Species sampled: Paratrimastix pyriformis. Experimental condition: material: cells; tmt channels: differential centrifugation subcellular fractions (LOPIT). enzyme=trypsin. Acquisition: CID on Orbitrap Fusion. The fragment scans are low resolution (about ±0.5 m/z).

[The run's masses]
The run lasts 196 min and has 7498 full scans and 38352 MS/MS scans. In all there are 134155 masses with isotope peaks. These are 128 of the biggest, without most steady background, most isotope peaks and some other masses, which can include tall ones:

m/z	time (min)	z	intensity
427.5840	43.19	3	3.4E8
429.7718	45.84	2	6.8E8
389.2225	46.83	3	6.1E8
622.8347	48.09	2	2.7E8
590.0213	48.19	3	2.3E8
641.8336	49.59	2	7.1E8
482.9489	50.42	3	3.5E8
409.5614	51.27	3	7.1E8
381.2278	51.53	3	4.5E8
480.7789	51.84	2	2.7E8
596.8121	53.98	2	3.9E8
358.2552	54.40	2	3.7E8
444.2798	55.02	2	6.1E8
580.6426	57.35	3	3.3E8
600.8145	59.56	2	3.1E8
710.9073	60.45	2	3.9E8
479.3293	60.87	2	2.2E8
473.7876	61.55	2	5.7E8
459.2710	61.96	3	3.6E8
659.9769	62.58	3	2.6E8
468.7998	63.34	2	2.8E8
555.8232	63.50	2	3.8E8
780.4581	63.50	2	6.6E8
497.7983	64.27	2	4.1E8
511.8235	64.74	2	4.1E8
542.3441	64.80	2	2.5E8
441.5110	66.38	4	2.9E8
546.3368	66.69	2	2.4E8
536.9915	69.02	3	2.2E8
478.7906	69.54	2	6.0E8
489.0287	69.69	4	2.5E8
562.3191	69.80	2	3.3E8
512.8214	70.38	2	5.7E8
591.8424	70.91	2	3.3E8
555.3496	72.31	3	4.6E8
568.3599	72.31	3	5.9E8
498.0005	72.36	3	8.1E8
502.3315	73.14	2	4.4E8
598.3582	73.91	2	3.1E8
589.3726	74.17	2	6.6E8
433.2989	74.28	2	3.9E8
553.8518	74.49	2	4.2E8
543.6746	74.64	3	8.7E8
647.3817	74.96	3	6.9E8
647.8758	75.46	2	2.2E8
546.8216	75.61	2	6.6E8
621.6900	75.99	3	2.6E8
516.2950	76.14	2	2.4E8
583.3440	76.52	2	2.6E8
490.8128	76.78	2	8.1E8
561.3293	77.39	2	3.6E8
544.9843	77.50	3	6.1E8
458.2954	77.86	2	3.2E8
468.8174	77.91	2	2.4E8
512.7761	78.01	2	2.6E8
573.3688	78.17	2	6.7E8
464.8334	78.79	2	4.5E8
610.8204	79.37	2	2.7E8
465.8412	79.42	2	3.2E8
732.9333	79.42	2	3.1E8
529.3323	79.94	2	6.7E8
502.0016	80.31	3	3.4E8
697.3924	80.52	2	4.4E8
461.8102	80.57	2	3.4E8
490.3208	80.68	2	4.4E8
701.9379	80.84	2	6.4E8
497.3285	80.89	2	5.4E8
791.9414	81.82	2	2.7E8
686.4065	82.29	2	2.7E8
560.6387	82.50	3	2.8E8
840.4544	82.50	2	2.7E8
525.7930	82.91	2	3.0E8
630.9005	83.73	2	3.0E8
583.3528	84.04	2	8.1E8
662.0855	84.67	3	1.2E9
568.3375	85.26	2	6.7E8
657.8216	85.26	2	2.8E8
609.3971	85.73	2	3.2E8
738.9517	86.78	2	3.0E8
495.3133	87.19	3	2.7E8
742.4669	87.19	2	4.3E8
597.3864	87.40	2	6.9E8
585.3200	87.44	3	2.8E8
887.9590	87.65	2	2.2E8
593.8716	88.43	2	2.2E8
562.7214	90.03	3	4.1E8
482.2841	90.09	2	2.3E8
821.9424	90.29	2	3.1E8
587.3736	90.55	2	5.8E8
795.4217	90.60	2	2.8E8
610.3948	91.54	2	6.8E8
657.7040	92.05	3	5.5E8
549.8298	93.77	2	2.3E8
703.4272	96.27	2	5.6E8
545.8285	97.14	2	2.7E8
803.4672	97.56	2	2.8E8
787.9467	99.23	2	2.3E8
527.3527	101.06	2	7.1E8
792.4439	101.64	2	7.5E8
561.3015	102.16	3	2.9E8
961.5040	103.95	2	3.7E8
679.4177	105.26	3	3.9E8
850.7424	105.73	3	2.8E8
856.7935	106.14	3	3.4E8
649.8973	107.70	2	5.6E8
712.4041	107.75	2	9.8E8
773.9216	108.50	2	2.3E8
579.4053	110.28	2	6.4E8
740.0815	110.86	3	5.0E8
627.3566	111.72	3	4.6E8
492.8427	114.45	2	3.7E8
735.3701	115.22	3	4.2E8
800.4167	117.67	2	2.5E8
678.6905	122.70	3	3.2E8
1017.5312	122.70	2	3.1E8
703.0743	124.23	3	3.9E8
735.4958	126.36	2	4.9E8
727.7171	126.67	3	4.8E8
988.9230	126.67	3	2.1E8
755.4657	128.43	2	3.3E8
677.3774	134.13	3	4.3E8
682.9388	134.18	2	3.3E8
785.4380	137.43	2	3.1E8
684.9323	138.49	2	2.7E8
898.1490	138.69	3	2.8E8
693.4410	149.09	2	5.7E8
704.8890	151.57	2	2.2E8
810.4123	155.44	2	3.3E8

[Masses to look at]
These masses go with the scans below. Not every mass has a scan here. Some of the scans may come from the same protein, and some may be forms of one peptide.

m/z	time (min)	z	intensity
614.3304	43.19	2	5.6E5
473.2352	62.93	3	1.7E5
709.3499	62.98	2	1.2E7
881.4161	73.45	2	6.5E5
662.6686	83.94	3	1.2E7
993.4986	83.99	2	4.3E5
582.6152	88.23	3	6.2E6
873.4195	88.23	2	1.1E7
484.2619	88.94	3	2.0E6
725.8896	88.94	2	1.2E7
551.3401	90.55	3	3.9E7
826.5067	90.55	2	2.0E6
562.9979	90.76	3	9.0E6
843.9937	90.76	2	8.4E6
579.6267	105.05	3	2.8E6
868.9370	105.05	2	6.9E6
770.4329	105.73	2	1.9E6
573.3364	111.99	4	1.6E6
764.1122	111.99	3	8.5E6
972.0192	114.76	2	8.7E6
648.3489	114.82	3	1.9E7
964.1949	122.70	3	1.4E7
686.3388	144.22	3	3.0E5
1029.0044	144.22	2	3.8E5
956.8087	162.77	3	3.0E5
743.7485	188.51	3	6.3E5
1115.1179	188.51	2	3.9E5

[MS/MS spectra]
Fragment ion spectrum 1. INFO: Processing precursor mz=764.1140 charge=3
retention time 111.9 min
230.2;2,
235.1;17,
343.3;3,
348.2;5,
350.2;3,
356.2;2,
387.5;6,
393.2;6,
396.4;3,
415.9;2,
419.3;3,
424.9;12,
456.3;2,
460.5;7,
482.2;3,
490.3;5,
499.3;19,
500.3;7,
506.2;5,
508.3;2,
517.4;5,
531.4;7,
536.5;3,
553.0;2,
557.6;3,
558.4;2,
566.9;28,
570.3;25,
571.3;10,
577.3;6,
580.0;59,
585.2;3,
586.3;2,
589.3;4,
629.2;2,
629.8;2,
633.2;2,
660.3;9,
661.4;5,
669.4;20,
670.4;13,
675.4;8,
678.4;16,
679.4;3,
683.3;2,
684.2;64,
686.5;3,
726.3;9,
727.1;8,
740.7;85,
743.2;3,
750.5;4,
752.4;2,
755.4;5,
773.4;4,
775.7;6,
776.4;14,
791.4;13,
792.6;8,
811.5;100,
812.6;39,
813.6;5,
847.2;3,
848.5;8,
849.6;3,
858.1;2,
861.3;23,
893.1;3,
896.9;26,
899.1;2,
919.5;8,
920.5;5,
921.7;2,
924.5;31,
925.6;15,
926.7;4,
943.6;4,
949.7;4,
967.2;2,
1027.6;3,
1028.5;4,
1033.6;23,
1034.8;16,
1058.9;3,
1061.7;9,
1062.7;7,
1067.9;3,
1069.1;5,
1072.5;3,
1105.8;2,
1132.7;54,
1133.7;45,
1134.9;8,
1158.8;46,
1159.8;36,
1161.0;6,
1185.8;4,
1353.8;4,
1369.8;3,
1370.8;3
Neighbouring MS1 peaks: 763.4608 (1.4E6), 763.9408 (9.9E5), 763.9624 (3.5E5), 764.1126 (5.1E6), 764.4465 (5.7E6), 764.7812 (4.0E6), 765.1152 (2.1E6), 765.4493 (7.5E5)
Peak annotations:
393.2: b1
424.9: b6++
499.3: y4
500.3: y4 isotope
531.4: y10++
566.9: b9++
570.3: y5
571.3: y5 isotope
577.3: b3
580.0: y11++
660.3: b4-H2O
669.4: y6
678.4: b4
679.4: b4 isotope
684.2: b11++
686.5: y13++
740.7: b12++
750.5: y15++
776.4: b13++
791.4: b5
792.6: b5 isotope
811.5: y8 or b14++
848.5: b6
849.6: b6 isotope
861.3: b15++
893.1: y18++
896.9: b16++
919.5: b7
920.5: b7 isotope
924.5: y9
925.6: y9 isotope
949.7: y19++
1033.6: b8
1034.8: b8 isotope
1061.7: y10
1062.7: y10 isotope
1132.7: b9
1133.7: b9 isotope
1158.8: y11
1159.8: y11 isotope
Proposed peptides:
#1 (tmt)-YIATIGANVPHIAAVAPVQR, secure
Source protein: Narbonolide/10-deoxymethynolide synthase PikA1 (PAPYR_8948, A0ABQ8U9J5)

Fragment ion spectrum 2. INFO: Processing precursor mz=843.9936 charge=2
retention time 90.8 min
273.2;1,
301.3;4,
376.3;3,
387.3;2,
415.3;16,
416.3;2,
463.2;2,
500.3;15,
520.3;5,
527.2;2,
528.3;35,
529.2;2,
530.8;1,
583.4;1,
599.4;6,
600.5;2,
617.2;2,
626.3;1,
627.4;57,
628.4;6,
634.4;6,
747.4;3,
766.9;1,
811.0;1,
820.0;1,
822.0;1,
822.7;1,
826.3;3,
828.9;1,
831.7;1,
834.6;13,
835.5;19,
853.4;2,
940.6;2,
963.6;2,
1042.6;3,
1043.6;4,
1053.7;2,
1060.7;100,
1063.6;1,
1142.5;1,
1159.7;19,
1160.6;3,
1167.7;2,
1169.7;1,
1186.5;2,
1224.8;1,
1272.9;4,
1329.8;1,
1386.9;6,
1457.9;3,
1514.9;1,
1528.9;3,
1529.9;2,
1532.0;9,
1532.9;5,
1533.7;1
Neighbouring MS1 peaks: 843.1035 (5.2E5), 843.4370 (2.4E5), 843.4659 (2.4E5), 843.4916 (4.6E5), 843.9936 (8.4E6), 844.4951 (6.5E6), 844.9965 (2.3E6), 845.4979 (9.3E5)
Peak annotations:
301.3: b1
376.3: y1
387.3: a2
415.3: b2
416.3: b2 isotope
463.2: y2
500.3: a3
520.3: y3
528.3: b3
529.2: b3 isotope
599.4: a4
627.4: b4
628.4: b4 isotope
634.4: y4
747.4: y5
834.6: y6
853.4: b6
940.6: b7
963.6: y7
1042.6: y8-H2O
1043.6: y8-NH3
1060.7: y8
1159.7: y9
1160.6: y9 isotope
1167.7: b9
1272.9: y10
1386.9: y11
Proposed peptides:
#1 (tmt)-ANIVPESLNGSK(tmt), secure
Source protein: Narbonolide/10-deoxymethynolide synthase PikA1 (PAPYR_8948, A0ABQ8U9J5)

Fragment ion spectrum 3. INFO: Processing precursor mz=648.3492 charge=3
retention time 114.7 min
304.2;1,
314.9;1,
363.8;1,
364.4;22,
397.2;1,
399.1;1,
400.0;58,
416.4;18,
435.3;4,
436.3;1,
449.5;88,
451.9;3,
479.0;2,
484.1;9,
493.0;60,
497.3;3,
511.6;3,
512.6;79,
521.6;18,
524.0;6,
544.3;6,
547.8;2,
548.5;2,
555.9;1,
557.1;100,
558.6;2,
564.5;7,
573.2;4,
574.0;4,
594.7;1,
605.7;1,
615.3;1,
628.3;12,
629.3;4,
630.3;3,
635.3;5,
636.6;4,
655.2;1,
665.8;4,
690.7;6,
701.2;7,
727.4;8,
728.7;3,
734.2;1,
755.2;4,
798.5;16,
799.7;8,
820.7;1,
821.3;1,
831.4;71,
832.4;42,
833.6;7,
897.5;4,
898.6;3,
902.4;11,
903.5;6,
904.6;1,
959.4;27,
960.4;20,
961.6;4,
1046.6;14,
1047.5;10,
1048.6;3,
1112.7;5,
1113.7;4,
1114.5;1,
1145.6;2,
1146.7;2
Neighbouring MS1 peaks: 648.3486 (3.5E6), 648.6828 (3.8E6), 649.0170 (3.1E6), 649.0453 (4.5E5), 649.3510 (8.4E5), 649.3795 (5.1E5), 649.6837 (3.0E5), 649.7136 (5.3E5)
Peak annotations:
364.4: b5++
400.0: b6++
416.4: y7++
435.3: y3
436.3: y3 isotope
449.5: b7++
451.9: y8++
484.1: b8-H2O++
493.0: b8++
497.3: b3
512.6: b9-H2O++
521.6: b9++
524.0: y10++
557.1: b10++
573.2: y11++
628.3: b4
629.3: b4 isotope
635.3: y5
727.4: b5
798.5: b6
799.7: b6 isotope
831.4: y7
832.4: y7 isotope
897.5: b7
898.6: b7 isotope
902.4: y8
903.5: y8 isotope
959.4: y9
960.4: y9 isotope
1046.6: y10
1047.5: y10 isotope
1112.7: b10
1113.7: b10 isotope
1145.6: y11
1146.7: y11 isotope
Proposed peptides:
#1 (tmt)-APVMVAVSGAPVAEMER, secure
Source protein: Narbonolide/10-deoxymethynolide synthase PikA1 (PAPYR_8948, A0ABQ8U9J5)

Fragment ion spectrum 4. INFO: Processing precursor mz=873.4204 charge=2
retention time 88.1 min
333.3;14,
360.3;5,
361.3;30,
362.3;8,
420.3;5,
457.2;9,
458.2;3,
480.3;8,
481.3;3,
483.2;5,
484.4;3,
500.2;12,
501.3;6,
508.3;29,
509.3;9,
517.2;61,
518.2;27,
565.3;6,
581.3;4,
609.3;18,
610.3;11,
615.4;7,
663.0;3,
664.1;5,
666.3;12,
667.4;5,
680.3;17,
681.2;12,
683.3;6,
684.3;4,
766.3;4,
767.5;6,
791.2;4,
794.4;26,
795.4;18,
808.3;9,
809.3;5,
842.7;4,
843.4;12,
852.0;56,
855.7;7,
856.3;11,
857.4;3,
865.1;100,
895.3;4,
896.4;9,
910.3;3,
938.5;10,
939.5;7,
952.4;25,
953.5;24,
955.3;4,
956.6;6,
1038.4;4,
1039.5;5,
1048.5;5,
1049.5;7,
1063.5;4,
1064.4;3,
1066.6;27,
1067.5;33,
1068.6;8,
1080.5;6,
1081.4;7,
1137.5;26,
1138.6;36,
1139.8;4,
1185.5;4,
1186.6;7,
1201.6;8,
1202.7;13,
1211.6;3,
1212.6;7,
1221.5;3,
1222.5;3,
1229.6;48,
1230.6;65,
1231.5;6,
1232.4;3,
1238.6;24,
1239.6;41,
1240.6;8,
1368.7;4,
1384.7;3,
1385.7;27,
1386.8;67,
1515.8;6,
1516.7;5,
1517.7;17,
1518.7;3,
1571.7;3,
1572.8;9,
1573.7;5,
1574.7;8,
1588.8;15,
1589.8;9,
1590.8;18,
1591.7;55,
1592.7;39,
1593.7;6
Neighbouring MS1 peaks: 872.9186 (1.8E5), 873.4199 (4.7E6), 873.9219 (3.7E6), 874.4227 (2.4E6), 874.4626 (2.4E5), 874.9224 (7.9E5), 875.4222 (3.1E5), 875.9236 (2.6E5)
Peak annotations:
333.3: a1
361.3: b1
362.3: b1 isotope
420.3: y4
480.3: a2
500.2: y5-NH3
508.3: b2
509.3: b2 isotope
517.2: y5
518.2: y5 isotope
581.3: a3
609.3: b3
666.3: b4
667.4: b4 isotope
680.3: y6
794.4: b5
938.5: b7
939.5: b7 isotope
952.4: y9
1048.5: b8-H2O
1049.5: b8-NH3
1063.5: y10-NH3
1064.4: y10-NH3 isotope
1066.6: b8
1080.5: y10
1137.5: y11
1201.6: a9
1211.6: b9-H2O
1212.6: b9-NH3
1221.5: y12-NH3
1229.6: b9
1238.6: y12
1368.7: y13-NH3
1385.7: y13
1571.7: b13
Proposed peptides:
#1 (tmt)-MFTGQGSQYPGMGR, secure
Source protein: Narbonolide/10-deoxymethynolide synthase PikA1 (PAPYR_8948, A0ABQ8U9J5)

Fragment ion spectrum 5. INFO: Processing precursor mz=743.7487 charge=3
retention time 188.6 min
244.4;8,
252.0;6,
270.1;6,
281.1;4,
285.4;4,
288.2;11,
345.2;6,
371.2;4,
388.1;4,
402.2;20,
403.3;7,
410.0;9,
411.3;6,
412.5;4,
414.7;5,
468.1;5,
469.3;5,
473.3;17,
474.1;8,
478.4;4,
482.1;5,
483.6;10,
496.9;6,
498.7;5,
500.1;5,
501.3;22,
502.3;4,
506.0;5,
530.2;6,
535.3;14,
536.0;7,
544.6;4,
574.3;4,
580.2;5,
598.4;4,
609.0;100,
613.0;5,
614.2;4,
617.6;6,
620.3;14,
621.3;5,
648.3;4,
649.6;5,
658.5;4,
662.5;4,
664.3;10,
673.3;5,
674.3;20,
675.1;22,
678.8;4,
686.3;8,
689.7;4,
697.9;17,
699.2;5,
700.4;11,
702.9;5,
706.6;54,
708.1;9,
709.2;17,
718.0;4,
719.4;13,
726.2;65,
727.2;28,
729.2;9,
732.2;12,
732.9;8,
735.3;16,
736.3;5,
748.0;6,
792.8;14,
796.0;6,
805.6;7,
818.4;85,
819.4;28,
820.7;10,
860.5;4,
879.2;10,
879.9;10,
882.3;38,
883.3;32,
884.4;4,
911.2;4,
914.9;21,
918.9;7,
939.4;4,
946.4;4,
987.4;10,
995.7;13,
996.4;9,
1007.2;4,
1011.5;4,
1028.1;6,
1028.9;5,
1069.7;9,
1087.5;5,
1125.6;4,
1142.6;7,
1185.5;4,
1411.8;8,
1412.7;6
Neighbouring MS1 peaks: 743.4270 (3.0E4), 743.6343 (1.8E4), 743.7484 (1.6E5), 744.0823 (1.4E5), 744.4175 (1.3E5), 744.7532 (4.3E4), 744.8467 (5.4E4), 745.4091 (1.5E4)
Peak annotations:
270.1: y2-H2O
288.2: y2
402.2: y3
403.3: y3 isotope
473.3: y4
535.3: b3
609.0: b10-H2O++
620.3: y5
621.3: y5 isotope
648.3: b4
674.3: b11++
706.6: y12++
719.4: b5
735.3: y6
736.3: y6 isotope
818.4: b6
819.4: b6 isotope
879.2: b14++
882.3: y7
914.9: b15++
995.7: y8
1028.1: b17++
1142.6: y9
1411.8: y12
1412.7: y12 isotope
Proposed peptides:
#1 (tmt)-TFGLAVPATFLFDFANLR, secure
Source protein: Narbonolide/10-deoxymethynolide synthase PikA1 (PAPYR_8948, A0ABQ8U9J5)

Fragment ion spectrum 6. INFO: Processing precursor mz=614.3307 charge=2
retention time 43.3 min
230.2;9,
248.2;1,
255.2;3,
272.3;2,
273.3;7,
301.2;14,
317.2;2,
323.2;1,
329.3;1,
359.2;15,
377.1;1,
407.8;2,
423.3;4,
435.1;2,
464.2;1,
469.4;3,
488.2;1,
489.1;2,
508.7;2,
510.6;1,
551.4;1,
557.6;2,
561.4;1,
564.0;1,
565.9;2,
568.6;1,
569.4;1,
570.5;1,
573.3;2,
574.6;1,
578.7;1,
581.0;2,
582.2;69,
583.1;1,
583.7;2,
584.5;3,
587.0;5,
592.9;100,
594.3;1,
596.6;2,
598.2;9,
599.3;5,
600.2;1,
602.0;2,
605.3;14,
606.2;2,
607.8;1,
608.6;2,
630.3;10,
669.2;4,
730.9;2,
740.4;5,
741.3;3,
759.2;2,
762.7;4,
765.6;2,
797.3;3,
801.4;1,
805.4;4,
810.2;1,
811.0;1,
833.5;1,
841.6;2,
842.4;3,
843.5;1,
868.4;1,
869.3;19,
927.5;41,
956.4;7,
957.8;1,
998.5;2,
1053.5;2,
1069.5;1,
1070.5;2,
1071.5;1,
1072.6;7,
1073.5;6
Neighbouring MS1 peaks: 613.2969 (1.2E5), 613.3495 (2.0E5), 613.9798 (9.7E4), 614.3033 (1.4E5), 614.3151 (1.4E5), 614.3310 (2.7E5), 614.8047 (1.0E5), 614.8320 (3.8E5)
Peak annotations:
255.2: y2-NH3
272.3: y2
273.3: a1
301.2: b1
359.2: y3
469.4: b3
598.2: b4
605.3: prec-H2O++
630.3: y6
669.2: b5
740.4: b6
869.3: b7
927.5: y9
956.4: b8
1053.5: b9
Proposed peptides:
#1 (tmt)-APAEAAESPR, secure
Source protein: Narbonolide/10-deoxymethynolide synthase PikA1 (PAPYR_8948, A0ABQ8U9J5)

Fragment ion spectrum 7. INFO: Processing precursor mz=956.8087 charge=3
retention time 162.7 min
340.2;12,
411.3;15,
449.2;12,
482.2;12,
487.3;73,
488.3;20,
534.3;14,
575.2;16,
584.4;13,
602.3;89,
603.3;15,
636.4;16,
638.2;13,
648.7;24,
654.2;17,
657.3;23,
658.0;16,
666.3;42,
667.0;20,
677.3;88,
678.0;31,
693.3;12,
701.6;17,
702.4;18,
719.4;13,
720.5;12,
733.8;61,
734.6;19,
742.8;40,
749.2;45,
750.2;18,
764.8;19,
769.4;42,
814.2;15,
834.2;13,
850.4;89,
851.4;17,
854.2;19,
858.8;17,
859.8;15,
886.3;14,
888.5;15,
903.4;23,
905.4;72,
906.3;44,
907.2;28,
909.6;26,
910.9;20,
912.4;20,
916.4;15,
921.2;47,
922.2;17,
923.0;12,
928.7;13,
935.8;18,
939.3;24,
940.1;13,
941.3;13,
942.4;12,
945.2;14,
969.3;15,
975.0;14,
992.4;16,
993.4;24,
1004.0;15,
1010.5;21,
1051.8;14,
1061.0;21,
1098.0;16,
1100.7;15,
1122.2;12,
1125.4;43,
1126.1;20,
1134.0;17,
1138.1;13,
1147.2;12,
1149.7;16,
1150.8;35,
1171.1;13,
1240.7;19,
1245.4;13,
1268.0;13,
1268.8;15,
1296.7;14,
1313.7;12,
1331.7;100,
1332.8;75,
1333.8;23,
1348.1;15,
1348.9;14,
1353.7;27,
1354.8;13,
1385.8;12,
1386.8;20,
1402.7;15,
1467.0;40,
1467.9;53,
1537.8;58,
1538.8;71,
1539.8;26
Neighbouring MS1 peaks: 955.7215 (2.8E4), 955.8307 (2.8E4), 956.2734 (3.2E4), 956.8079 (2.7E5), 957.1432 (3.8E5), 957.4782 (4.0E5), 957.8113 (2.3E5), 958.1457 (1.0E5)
Peak annotations:
487.3: y4
488.3: y4 isotope
602.3: y5
603.3: y5 isotope
666.3: y12++
719.4: b4
749.2: y6
750.2: y6 isotope
769.4: b12++
850.4: y7
851.4: y7 isotope
888.5: b6-NH3
903.4: y8-H2O
905.4: b6
906.3: b6 isotope
975.0: b16++
992.4: y9
1134.0: b19++
1149.7: b8
1296.7: b9
1331.7: y12
1332.8: y12 isotope
1353.7: b10
1354.8: b10 isotope
1402.7: y13
1537.8: b12
Proposed peptides:
#1 (tmt)-VDQFDAPFFGIAPIEAATM(ox)DPSQR, secure
Source protein: Narbonolide/10-deoxymethynolide synthase PikA1 (PAPYR_8948, A0ABQ8U9J5)

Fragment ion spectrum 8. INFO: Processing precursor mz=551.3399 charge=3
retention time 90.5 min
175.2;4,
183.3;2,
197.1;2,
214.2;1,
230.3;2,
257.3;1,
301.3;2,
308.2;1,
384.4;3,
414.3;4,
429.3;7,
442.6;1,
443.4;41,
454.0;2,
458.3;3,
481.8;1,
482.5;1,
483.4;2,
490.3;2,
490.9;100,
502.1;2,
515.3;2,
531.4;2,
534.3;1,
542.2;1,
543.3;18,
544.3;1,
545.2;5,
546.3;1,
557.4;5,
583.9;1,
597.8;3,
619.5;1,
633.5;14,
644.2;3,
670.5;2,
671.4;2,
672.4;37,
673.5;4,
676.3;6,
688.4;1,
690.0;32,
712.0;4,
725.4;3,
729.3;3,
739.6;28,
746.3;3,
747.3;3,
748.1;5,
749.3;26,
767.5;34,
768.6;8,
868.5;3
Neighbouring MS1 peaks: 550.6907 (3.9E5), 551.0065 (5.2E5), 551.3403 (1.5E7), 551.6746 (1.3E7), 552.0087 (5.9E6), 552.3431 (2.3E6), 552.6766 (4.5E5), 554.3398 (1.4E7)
Peak annotations:
175.2: y1
301.3: b1
384.4: y7++
414.3: b2
443.4: b6++
458.3: y4
490.9: y9++
543.3: b3
544.3: b3 isotope
557.4: y5
597.8: b9++
633.5: b10++
670.5: y6
672.4: b4
673.5: b4 isotope
690.0: b11++
729.3: b5
739.6: b12++
767.5: y7
768.6: y7 isotope
Proposed peptides:
#1 (tmt)-ALEEGRPIVALVR, secure
Source protein: Narbonolide/10-deoxymethynolide synthase PikA1 (PAPYR_8948, A0ABQ8U9J5)

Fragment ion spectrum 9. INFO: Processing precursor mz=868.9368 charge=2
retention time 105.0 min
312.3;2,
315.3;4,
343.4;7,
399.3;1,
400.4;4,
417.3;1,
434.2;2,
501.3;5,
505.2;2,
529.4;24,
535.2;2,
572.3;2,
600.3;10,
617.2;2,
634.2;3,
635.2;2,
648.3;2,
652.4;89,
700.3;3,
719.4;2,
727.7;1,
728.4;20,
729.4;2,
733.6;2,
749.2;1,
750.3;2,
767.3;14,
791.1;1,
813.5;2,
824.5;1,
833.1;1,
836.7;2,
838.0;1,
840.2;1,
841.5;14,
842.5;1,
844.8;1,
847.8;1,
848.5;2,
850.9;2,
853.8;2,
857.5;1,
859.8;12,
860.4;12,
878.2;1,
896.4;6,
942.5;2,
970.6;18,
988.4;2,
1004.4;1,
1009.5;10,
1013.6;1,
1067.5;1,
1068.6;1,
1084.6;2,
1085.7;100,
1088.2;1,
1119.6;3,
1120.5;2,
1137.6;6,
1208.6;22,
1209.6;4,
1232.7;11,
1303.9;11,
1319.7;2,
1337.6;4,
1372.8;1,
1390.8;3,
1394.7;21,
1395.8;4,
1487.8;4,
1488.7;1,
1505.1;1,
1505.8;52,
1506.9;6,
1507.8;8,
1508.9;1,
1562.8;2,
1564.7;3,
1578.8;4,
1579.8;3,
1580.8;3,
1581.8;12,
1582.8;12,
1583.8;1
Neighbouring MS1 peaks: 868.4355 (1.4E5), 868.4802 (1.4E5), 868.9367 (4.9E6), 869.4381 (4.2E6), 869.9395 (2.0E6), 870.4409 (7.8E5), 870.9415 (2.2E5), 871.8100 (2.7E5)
Peak annotations:
315.3: a1
343.4: b1
400.4: b2
501.3: a3
505.2: y5
529.4: b3
600.3: b4
652.4: y6
728.4: b5
729.4: b5 isotope
767.3: y7
841.5: b6
842.5: b6 isotope
859.8: prec-H2O++
896.4: y8
970.6: b7
1009.5: y9
1085.7: b8
1119.6: y10-H2O
1137.6: y10
1208.6: y11
1209.6: y11 isotope
1232.7: b9
1303.9: b10
1337.6: y12
1390.8: b11
1394.7: y13
1395.8: y13 isotope
1487.8: b12-H2O
1505.8: b12
1506.9: b12 isotope
1562.8: b13
Proposed peptides:
#1 (tmt)-LGEAQIEDFASDGR, secure
Source protein: Narbonolide/10-deoxymethynolide synthase PikA1 (PAPYR_8948, A0ABQ8U9J5)

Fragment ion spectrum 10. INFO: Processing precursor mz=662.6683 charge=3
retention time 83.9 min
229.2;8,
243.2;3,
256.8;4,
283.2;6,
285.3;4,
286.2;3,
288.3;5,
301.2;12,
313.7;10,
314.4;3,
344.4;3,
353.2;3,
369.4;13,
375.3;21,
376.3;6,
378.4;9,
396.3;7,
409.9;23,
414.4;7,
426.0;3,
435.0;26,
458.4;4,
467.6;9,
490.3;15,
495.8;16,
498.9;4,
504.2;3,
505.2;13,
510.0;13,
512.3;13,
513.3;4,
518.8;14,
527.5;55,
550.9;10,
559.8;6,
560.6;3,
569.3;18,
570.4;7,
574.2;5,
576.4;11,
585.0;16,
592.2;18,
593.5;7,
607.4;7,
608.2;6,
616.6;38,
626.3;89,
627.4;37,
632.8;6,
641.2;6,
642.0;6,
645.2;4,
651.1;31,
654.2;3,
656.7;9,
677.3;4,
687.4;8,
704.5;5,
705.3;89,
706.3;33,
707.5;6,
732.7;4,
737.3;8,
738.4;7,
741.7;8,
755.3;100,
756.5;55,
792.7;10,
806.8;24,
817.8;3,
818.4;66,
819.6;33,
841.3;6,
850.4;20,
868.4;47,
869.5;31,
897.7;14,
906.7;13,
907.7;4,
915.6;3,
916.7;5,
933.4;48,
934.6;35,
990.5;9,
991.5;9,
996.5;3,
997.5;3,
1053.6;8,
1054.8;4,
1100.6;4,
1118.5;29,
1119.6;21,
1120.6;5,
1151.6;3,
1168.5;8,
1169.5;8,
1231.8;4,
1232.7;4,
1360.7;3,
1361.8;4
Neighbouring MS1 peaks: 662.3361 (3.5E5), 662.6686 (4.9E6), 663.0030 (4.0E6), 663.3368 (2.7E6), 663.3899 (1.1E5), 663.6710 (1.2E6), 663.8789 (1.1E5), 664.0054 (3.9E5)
Peak annotations:
288.3: y2
313.7: y6++
375.3: y3
376.3: y3 isotope
378.4: y7++
409.9: b5++
435.0: y8++
495.8: b7++
498.9: y9++
505.2: b2
512.3: y4
513.3: y4 isotope
527.5: y10++
550.9: b8-H2O++
559.8: b8++
569.3: y5
570.4: y5 isotope
585.0: y11++
592.2: b3
616.6: b9++
626.3: y6
627.4: y6 isotope
656.7: prec-H2O+++
677.3: a4
687.4: b4-H2O
705.3: b4
706.3: b4 isotope
737.3: y7-H2O
741.7: y14++
755.3: y7
756.5: y7 isotope
806.8: b13++
818.4: b5
819.6: b5 isotope
868.4: y8
869.5: y8 isotope
906.7: b15++
933.4: b6
934.6: b6 isotope
990.5: b7
996.5: y9
1053.6: y10
1054.8: y10 isotope
1100.6: b8-H2O
1118.5: b8
1119.6: b8 isotope
1151.6: y11-NH3
1168.5: y11
1231.8: b9
1232.7: b9 isotope
1360.7: b10
1361.8: b10 isotope
Proposed peptides:
#1 (tmt)-C(cam)DSLLDGQLEGGHSIR, secure
Source protein: Narbonolide/10-deoxymethynolide synthase PikA1 (PAPYR_8948, A0ABQ8U9J5)

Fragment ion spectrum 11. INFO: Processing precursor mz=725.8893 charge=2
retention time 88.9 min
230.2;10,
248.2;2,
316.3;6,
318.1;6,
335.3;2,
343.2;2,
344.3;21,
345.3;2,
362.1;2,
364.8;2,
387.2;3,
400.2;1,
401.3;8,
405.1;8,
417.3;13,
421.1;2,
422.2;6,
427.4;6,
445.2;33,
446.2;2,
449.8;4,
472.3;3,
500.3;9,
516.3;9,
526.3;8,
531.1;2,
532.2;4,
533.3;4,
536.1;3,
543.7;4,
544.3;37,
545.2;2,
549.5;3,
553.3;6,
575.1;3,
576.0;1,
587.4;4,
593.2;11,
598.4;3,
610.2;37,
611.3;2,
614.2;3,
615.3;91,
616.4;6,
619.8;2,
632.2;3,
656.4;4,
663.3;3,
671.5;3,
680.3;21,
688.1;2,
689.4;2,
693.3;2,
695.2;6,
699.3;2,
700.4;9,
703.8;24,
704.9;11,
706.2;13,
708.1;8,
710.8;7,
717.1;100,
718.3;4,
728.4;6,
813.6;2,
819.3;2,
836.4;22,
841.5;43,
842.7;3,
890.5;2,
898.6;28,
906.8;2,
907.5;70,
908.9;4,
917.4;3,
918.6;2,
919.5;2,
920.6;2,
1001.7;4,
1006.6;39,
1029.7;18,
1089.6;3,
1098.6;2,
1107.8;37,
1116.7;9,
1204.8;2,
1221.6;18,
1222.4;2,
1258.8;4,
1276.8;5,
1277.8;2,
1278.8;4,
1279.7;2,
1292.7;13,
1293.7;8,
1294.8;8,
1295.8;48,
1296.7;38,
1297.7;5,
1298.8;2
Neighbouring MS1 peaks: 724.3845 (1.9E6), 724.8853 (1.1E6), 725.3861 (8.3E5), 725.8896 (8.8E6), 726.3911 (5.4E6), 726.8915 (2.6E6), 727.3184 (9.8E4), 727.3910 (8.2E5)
Peak annotations:
316.3: a1
318.1: y2-NH3
335.3: y2
344.3: b1
405.1: y3-NH3
417.3: a2
422.2: y3
427.4: b2-H2O
445.2: b2
446.2: b2 isotope
516.3: a3
526.3: b3-H2O
544.3: b3
545.2: b3 isotope
553.3: y4
587.4: a4
593.2: y5-NH3
598.4: b4-NH3
610.2: y5
611.3: y5 isotope
615.3: b4
616.4: b4 isotope
706.2: y6-NH3
717.1: prec-H2O++
728.4: b5
813.6: a6
836.4: y7
841.5: b6
898.6: b7
907.5: y8
1006.6: y9
1029.7: b8
1089.6: y10-H2O
1098.6: b9-H2O
1107.8: y10
1116.7: b9
1258.8: b10-H2O
1276.8: b10
1277.8: b10 isotope
Proposed peptides:
#1 (tmt)-NTVAIIGMSC(cam)R, secure
Source protein: Narbonolide/10-deoxymethynolide synthase PikA1 (PAPYR_8948, A0ABQ8U9J5)

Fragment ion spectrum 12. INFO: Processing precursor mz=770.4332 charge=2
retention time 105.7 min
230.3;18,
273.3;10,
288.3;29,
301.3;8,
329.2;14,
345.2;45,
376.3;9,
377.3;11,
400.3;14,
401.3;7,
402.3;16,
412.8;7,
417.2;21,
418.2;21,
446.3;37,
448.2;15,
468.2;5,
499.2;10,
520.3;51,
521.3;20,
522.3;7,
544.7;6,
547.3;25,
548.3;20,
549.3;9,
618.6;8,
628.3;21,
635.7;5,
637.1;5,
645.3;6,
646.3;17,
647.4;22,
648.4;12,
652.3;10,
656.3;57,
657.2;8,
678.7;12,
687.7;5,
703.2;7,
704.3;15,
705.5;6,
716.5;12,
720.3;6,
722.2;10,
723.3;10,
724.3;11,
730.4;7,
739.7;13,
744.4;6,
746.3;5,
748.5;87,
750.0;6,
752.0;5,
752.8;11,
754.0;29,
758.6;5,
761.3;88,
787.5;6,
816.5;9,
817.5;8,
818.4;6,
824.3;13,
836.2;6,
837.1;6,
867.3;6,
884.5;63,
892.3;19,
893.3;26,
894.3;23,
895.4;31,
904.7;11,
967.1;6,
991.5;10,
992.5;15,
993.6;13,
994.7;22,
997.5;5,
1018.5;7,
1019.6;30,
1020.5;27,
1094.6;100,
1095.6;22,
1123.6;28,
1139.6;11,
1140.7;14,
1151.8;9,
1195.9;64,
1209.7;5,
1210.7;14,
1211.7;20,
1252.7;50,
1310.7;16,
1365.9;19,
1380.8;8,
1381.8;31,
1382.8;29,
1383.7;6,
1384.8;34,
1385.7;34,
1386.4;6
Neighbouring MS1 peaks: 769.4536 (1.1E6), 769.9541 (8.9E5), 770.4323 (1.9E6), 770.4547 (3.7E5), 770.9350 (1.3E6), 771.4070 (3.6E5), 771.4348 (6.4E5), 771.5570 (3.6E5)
Peak annotations:
288.3: y2
345.2: b1
400.3: y3-NH3
417.2: y3
418.2: a2
446.3: b2
499.2: y9++
628.3: a4 or y5-NH3
645.3: y5
656.3: b4
657.2: b4 isotope
716.5: y6
761.3: prec-H2O++
787.5: y7
824.3: b6
884.5: y8
895.4: b7
994.7: b8
997.5: y9
1094.6: y10
1095.6: y10 isotope
1123.6: b9
1195.9: y11
1252.7: b10
1365.9: b11
Proposed peptides:
#1 (tmt)-DTPLPAAVEELR, secure
Source protein: Narbonolide/10-deoxymethynolide synthase PikA1 (PAPYR_8948, A0ABQ8U9J5)

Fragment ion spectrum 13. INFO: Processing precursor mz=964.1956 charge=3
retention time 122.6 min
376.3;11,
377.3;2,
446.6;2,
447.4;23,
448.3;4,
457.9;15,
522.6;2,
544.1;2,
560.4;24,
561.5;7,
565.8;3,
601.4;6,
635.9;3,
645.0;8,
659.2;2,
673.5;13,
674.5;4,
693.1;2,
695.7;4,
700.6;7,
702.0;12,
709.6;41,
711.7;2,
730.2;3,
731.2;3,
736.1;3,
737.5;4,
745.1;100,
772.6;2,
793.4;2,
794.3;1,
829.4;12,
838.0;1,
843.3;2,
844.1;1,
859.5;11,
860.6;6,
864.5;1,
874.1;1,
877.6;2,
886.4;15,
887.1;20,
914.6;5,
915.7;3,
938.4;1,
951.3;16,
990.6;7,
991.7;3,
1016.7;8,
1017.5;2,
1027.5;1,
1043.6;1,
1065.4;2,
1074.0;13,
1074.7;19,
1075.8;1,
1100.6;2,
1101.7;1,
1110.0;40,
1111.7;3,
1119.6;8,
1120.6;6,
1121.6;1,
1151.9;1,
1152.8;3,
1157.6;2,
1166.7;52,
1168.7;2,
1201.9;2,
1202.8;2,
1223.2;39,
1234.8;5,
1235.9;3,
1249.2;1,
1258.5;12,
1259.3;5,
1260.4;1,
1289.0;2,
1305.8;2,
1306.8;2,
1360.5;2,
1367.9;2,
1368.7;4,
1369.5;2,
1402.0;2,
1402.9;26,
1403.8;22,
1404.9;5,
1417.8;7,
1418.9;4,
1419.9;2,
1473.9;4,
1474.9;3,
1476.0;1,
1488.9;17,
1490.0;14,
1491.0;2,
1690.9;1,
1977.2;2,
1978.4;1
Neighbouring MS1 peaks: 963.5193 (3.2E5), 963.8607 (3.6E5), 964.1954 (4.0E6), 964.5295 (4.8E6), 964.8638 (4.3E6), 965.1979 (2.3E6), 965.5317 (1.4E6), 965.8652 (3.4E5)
Peak annotations:
376.3: y1
377.3: y1 isotope
447.4: y2
448.3: y2 isotope
457.9: b4++
522.6: b5++
560.4: y3
561.5: y3 isotope
565.8: b6++
601.4: b7++
673.5: y4
674.5: y4 isotope
700.6: b2
702.0: y11++
709.6: b9++
736.1: b10-H2O++
737.5: y12++
745.1: b10++
829.4: b12++
859.5: y6
860.6: y6 isotope
886.4: b13++
914.6: b4
915.7: b4 isotope
951.3: b14++
990.6: y7
991.7: y7 isotope
1016.7: b15++
1074.0: b16++
1100.6: b17-H2O++
1110.0: b17++
1119.6: y8
1120.6: y8 isotope
1201.9: b7
1234.8: y9
1235.9: y9 isotope
1258.5: b20++
1305.8: y10
1402.9: y11
1403.8: y11 isotope
1417.8: b9
1418.9: b9 isotope
1473.9: y12
1474.9: y12 isotope
1488.9: b10
1490.0: b10 isotope
Proposed peptides:
#1 (tmt)-LK(tmt)VDESASEAPADEMDALIAK(tmt), secure
Source protein: Narbonolide/10-deoxymethynolide synthase PikA1 (PAPYR_8948, A0ABQ8U9J5)

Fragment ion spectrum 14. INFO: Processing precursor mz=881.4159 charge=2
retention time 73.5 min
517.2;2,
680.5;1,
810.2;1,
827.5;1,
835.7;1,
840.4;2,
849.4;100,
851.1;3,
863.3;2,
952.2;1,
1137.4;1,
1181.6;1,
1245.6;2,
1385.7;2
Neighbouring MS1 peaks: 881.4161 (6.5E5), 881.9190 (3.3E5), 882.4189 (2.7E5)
Peak annotations:
517.2: y5
849.4: b6-H2O
1245.6: b9
Proposed peptides:
#1 (tmt)-M(ox)FTGQGSQYPGMGR, probable
Source protein: Narbonolide/10-deoxymethynolide synthase PikA1 (PAPYR_8948, A0ABQ8U9J5)

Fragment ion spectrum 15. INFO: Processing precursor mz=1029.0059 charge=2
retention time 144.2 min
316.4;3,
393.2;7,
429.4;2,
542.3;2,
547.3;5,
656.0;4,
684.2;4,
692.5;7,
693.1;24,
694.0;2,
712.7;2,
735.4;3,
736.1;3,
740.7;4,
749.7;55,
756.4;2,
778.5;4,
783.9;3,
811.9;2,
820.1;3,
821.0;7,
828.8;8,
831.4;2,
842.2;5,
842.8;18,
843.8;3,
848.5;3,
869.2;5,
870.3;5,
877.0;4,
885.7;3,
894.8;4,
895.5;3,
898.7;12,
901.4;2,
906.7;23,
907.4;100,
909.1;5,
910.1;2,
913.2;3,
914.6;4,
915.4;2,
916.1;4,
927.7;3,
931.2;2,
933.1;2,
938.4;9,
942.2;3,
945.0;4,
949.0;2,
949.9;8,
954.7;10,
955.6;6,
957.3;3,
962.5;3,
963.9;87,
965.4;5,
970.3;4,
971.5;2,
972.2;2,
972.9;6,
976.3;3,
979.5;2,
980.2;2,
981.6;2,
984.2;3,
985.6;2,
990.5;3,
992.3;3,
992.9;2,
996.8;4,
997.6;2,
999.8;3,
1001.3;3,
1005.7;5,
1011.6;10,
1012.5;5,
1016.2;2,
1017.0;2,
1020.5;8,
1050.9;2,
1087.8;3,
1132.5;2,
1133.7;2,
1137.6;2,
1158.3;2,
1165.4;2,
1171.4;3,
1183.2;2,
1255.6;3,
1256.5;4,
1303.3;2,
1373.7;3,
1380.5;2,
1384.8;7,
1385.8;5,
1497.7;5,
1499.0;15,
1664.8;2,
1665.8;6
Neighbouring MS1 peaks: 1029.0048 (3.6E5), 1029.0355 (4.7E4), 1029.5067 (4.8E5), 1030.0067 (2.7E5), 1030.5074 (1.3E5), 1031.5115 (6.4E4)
Peak annotations:
393.2: b1
542.3: y4-H2O
547.3: b3
684.2: b4
693.1: b10++
749.7: b11++
842.8: b12++
907.4: b13++
963.9: b14++
1011.6: b7-H2O
1255.6: b9
1373.7: y11
1384.8: b10
1385.8: b10 isotope
1497.7: b11
1664.8: y14
1665.8: b12-H2O
Proposed peptides:
#1 (tmt)-YPGHANC(cam)PEELWELL, secure
Source protein: Narbonolide/10-deoxymethynolide synthase PikA1 (PAPYR_8948, A0ABQ8U9J5)

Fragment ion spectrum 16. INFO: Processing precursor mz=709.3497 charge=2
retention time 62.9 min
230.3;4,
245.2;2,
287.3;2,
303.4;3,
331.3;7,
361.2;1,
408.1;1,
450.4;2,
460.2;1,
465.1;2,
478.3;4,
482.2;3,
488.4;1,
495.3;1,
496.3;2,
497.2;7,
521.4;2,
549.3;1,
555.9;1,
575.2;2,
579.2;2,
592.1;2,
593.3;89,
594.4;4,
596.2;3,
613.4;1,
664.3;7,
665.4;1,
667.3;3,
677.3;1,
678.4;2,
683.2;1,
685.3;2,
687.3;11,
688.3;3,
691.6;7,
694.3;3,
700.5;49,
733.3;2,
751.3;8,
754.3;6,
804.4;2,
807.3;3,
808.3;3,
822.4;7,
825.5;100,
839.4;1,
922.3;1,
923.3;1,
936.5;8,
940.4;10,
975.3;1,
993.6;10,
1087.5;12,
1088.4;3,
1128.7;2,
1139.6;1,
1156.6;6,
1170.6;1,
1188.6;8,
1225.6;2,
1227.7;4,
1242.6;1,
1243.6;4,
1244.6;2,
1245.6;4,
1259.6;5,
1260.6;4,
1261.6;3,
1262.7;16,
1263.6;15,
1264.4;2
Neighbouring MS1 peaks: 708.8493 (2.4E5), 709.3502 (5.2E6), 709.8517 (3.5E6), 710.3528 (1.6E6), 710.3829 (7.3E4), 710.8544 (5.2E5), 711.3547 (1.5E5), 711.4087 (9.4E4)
Peak annotations:
331.3: b1
450.4: a2
478.3: b2
482.2: y4
579.2: y5-NH3
593.3: b3
594.4: b3 isotope
596.2: y5
664.3: b4
665.4: b4 isotope
667.3: y6
700.5: prec-H2O++
751.3: b5
754.3: y7
807.3: y8-H2O
822.4: b6
825.5: y8
936.5: b7
940.4: y9
993.6: b8
1087.5: y10
1088.4: y10 isotope
1156.6: b9
1243.6: b10
1244.6: b10 isotope
Proposed peptides:
#1 (tmt)-TFDASANGYSR, secure
Source protein: Narbonolide/10-deoxymethynolide synthase PikA1 (PAPYR_8948, A0ABQ8U9J5)

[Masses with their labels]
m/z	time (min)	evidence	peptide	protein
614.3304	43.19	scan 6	(tmt)-APAEAAESPR	Narbonolide/10-deoxymethynolide synthase PikA1 (A0ABQ8U9J5)
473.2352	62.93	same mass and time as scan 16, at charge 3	(tmt)-TFDASANGYSR	Narbonolide/10-deoxymethynolide synthase PikA1 (A0ABQ8U9J5)
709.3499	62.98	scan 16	(tmt)-TFDASANGYSR	Narbonolide/10-deoxymethynolide synthase PikA1 (A0ABQ8U9J5)
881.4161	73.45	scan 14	(tmt)-M(ox)FTGQGSQYPGMGR	Narbonolide/10-deoxymethynolide synthase PikA1 (A0ABQ8U9J5)
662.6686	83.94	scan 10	(tmt)-C(cam)DSLLDGQLEGGHSIR	Narbonolide/10-deoxymethynolide synthase PikA1 (A0ABQ8U9J5)
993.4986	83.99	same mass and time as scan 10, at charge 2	(tmt)-C(cam)DSLLDGQLEGGHSIR	Narbonolide/10-deoxymethynolide synthase PikA1 (A0ABQ8U9J5)
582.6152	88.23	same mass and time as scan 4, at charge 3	(tmt)-MFTGQGSQYPGMGR	Narbonolide/10-deoxymethynolide synthase PikA1 (A0ABQ8U9J5)
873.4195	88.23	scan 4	(tmt)-MFTGQGSQYPGMGR	Narbonolide/10-deoxymethynolide synthase PikA1 (A0ABQ8U9J5)
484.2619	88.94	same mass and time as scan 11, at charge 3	(tmt)-NTVAIIGMSC(cam)R	Narbonolide/10-deoxymethynolide synthase PikA1 (A0ABQ8U9J5)
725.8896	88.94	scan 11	(tmt)-NTVAIIGMSC(cam)R	Narbonolide/10-deoxymethynolide synthase PikA1 (A0ABQ8U9J5)
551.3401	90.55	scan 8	(tmt)-ALEEGRPIVALVR	Narbonolide/10-deoxymethynolide synthase PikA1 (A0ABQ8U9J5)
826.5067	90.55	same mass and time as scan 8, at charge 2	(tmt)-ALEEGRPIVALVR	Narbonolide/10-deoxymethynolide synthase PikA1 (A0ABQ8U9J5)
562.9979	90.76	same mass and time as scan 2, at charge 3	(tmt)-ANIVPESLNGSK(tmt)	Narbonolide/10-deoxymethynolide synthase PikA1 (A0ABQ8U9J5)
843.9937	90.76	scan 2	(tmt)-ANIVPESLNGSK(tmt)	Narbonolide/10-deoxymethynolide synthase PikA1 (A0ABQ8U9J5)
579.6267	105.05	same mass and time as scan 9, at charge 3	(tmt)-LGEAQIEDFASDGR	Narbonolide/10-deoxymethynolide synthase PikA1 (A0ABQ8U9J5)
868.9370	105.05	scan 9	(tmt)-LGEAQIEDFASDGR	Narbonolide/10-deoxymethynolide synthase PikA1 (A0ABQ8U9J5)
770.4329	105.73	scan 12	(tmt)-DTPLPAAVEELR	Narbonolide/10-deoxymethynolide synthase PikA1 (A0ABQ8U9J5)
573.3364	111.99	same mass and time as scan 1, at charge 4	(tmt)-YIATIGANVPHIAAVAPVQR	Narbonolide/10-deoxymethynolide synthase PikA1 (A0ABQ8U9J5)
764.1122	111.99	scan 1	(tmt)-YIATIGANVPHIAAVAPVQR	Narbonolide/10-deoxymethynolide synthase PikA1 (A0ABQ8U9J5)
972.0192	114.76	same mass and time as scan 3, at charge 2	(tmt)-APVMVAVSGAPVAEMER	Narbonolide/10-deoxymethynolide synthase PikA1 (A0ABQ8U9J5)
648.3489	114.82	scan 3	(tmt)-APVMVAVSGAPVAEMER	Narbonolide/10-deoxymethynolide synthase PikA1 (A0ABQ8U9J5)
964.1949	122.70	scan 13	(tmt)-LK(tmt)VDESASEAPADEMDALIAK(tmt)	Narbonolide/10-deoxymethynolide synthase PikA1 (A0ABQ8U9J5)
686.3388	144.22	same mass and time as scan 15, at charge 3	(tmt)-YPGHANC(cam)PEELWELL	Narbonolide/10-deoxymethynolide synthase PikA1 (A0ABQ8U9J5)
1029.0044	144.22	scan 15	(tmt)-YPGHANC(cam)PEELWELL	Narbonolide/10-deoxymethynolide synthase PikA1 (A0ABQ8U9J5)
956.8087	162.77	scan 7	(tmt)-VDQFDAPFFGIAPIEAATM(ox)DPSQR	Narbonolide/10-deoxymethynolide synthase PikA1 (A0ABQ8U9J5)
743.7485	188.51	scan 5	(tmt)-TFGLAVPATFLFDFANLR	Narbonolide/10-deoxymethynolide synthase PikA1 (A0ABQ8U9J5)
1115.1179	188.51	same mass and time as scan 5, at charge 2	(tmt)-TFGLAVPATFLFDFANLR	Narbonolide/10-deoxymethynolide synthase PikA1 (A0ABQ8U9J5)

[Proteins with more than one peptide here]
- Scans 1, 2, 3, 4, 5, 6, 7, 8, 9, 10, 11, 12, 13, 14, 15 and 16: 15 peptides of Narbonolide/10-deoxymethynolide synthase PikA1 (PAPYR_8948, A0ABQ8U9J5). These scans cover residues 2519-2530, 2663-2682, 2748-2765, 2775-2795, 2829-2854, 2899-2922, 2935-2946, 3057-3067, 3082-3094, 3341-3354, 3361-3374, 3390-3405 and 3484-3510 of its 17079 residues.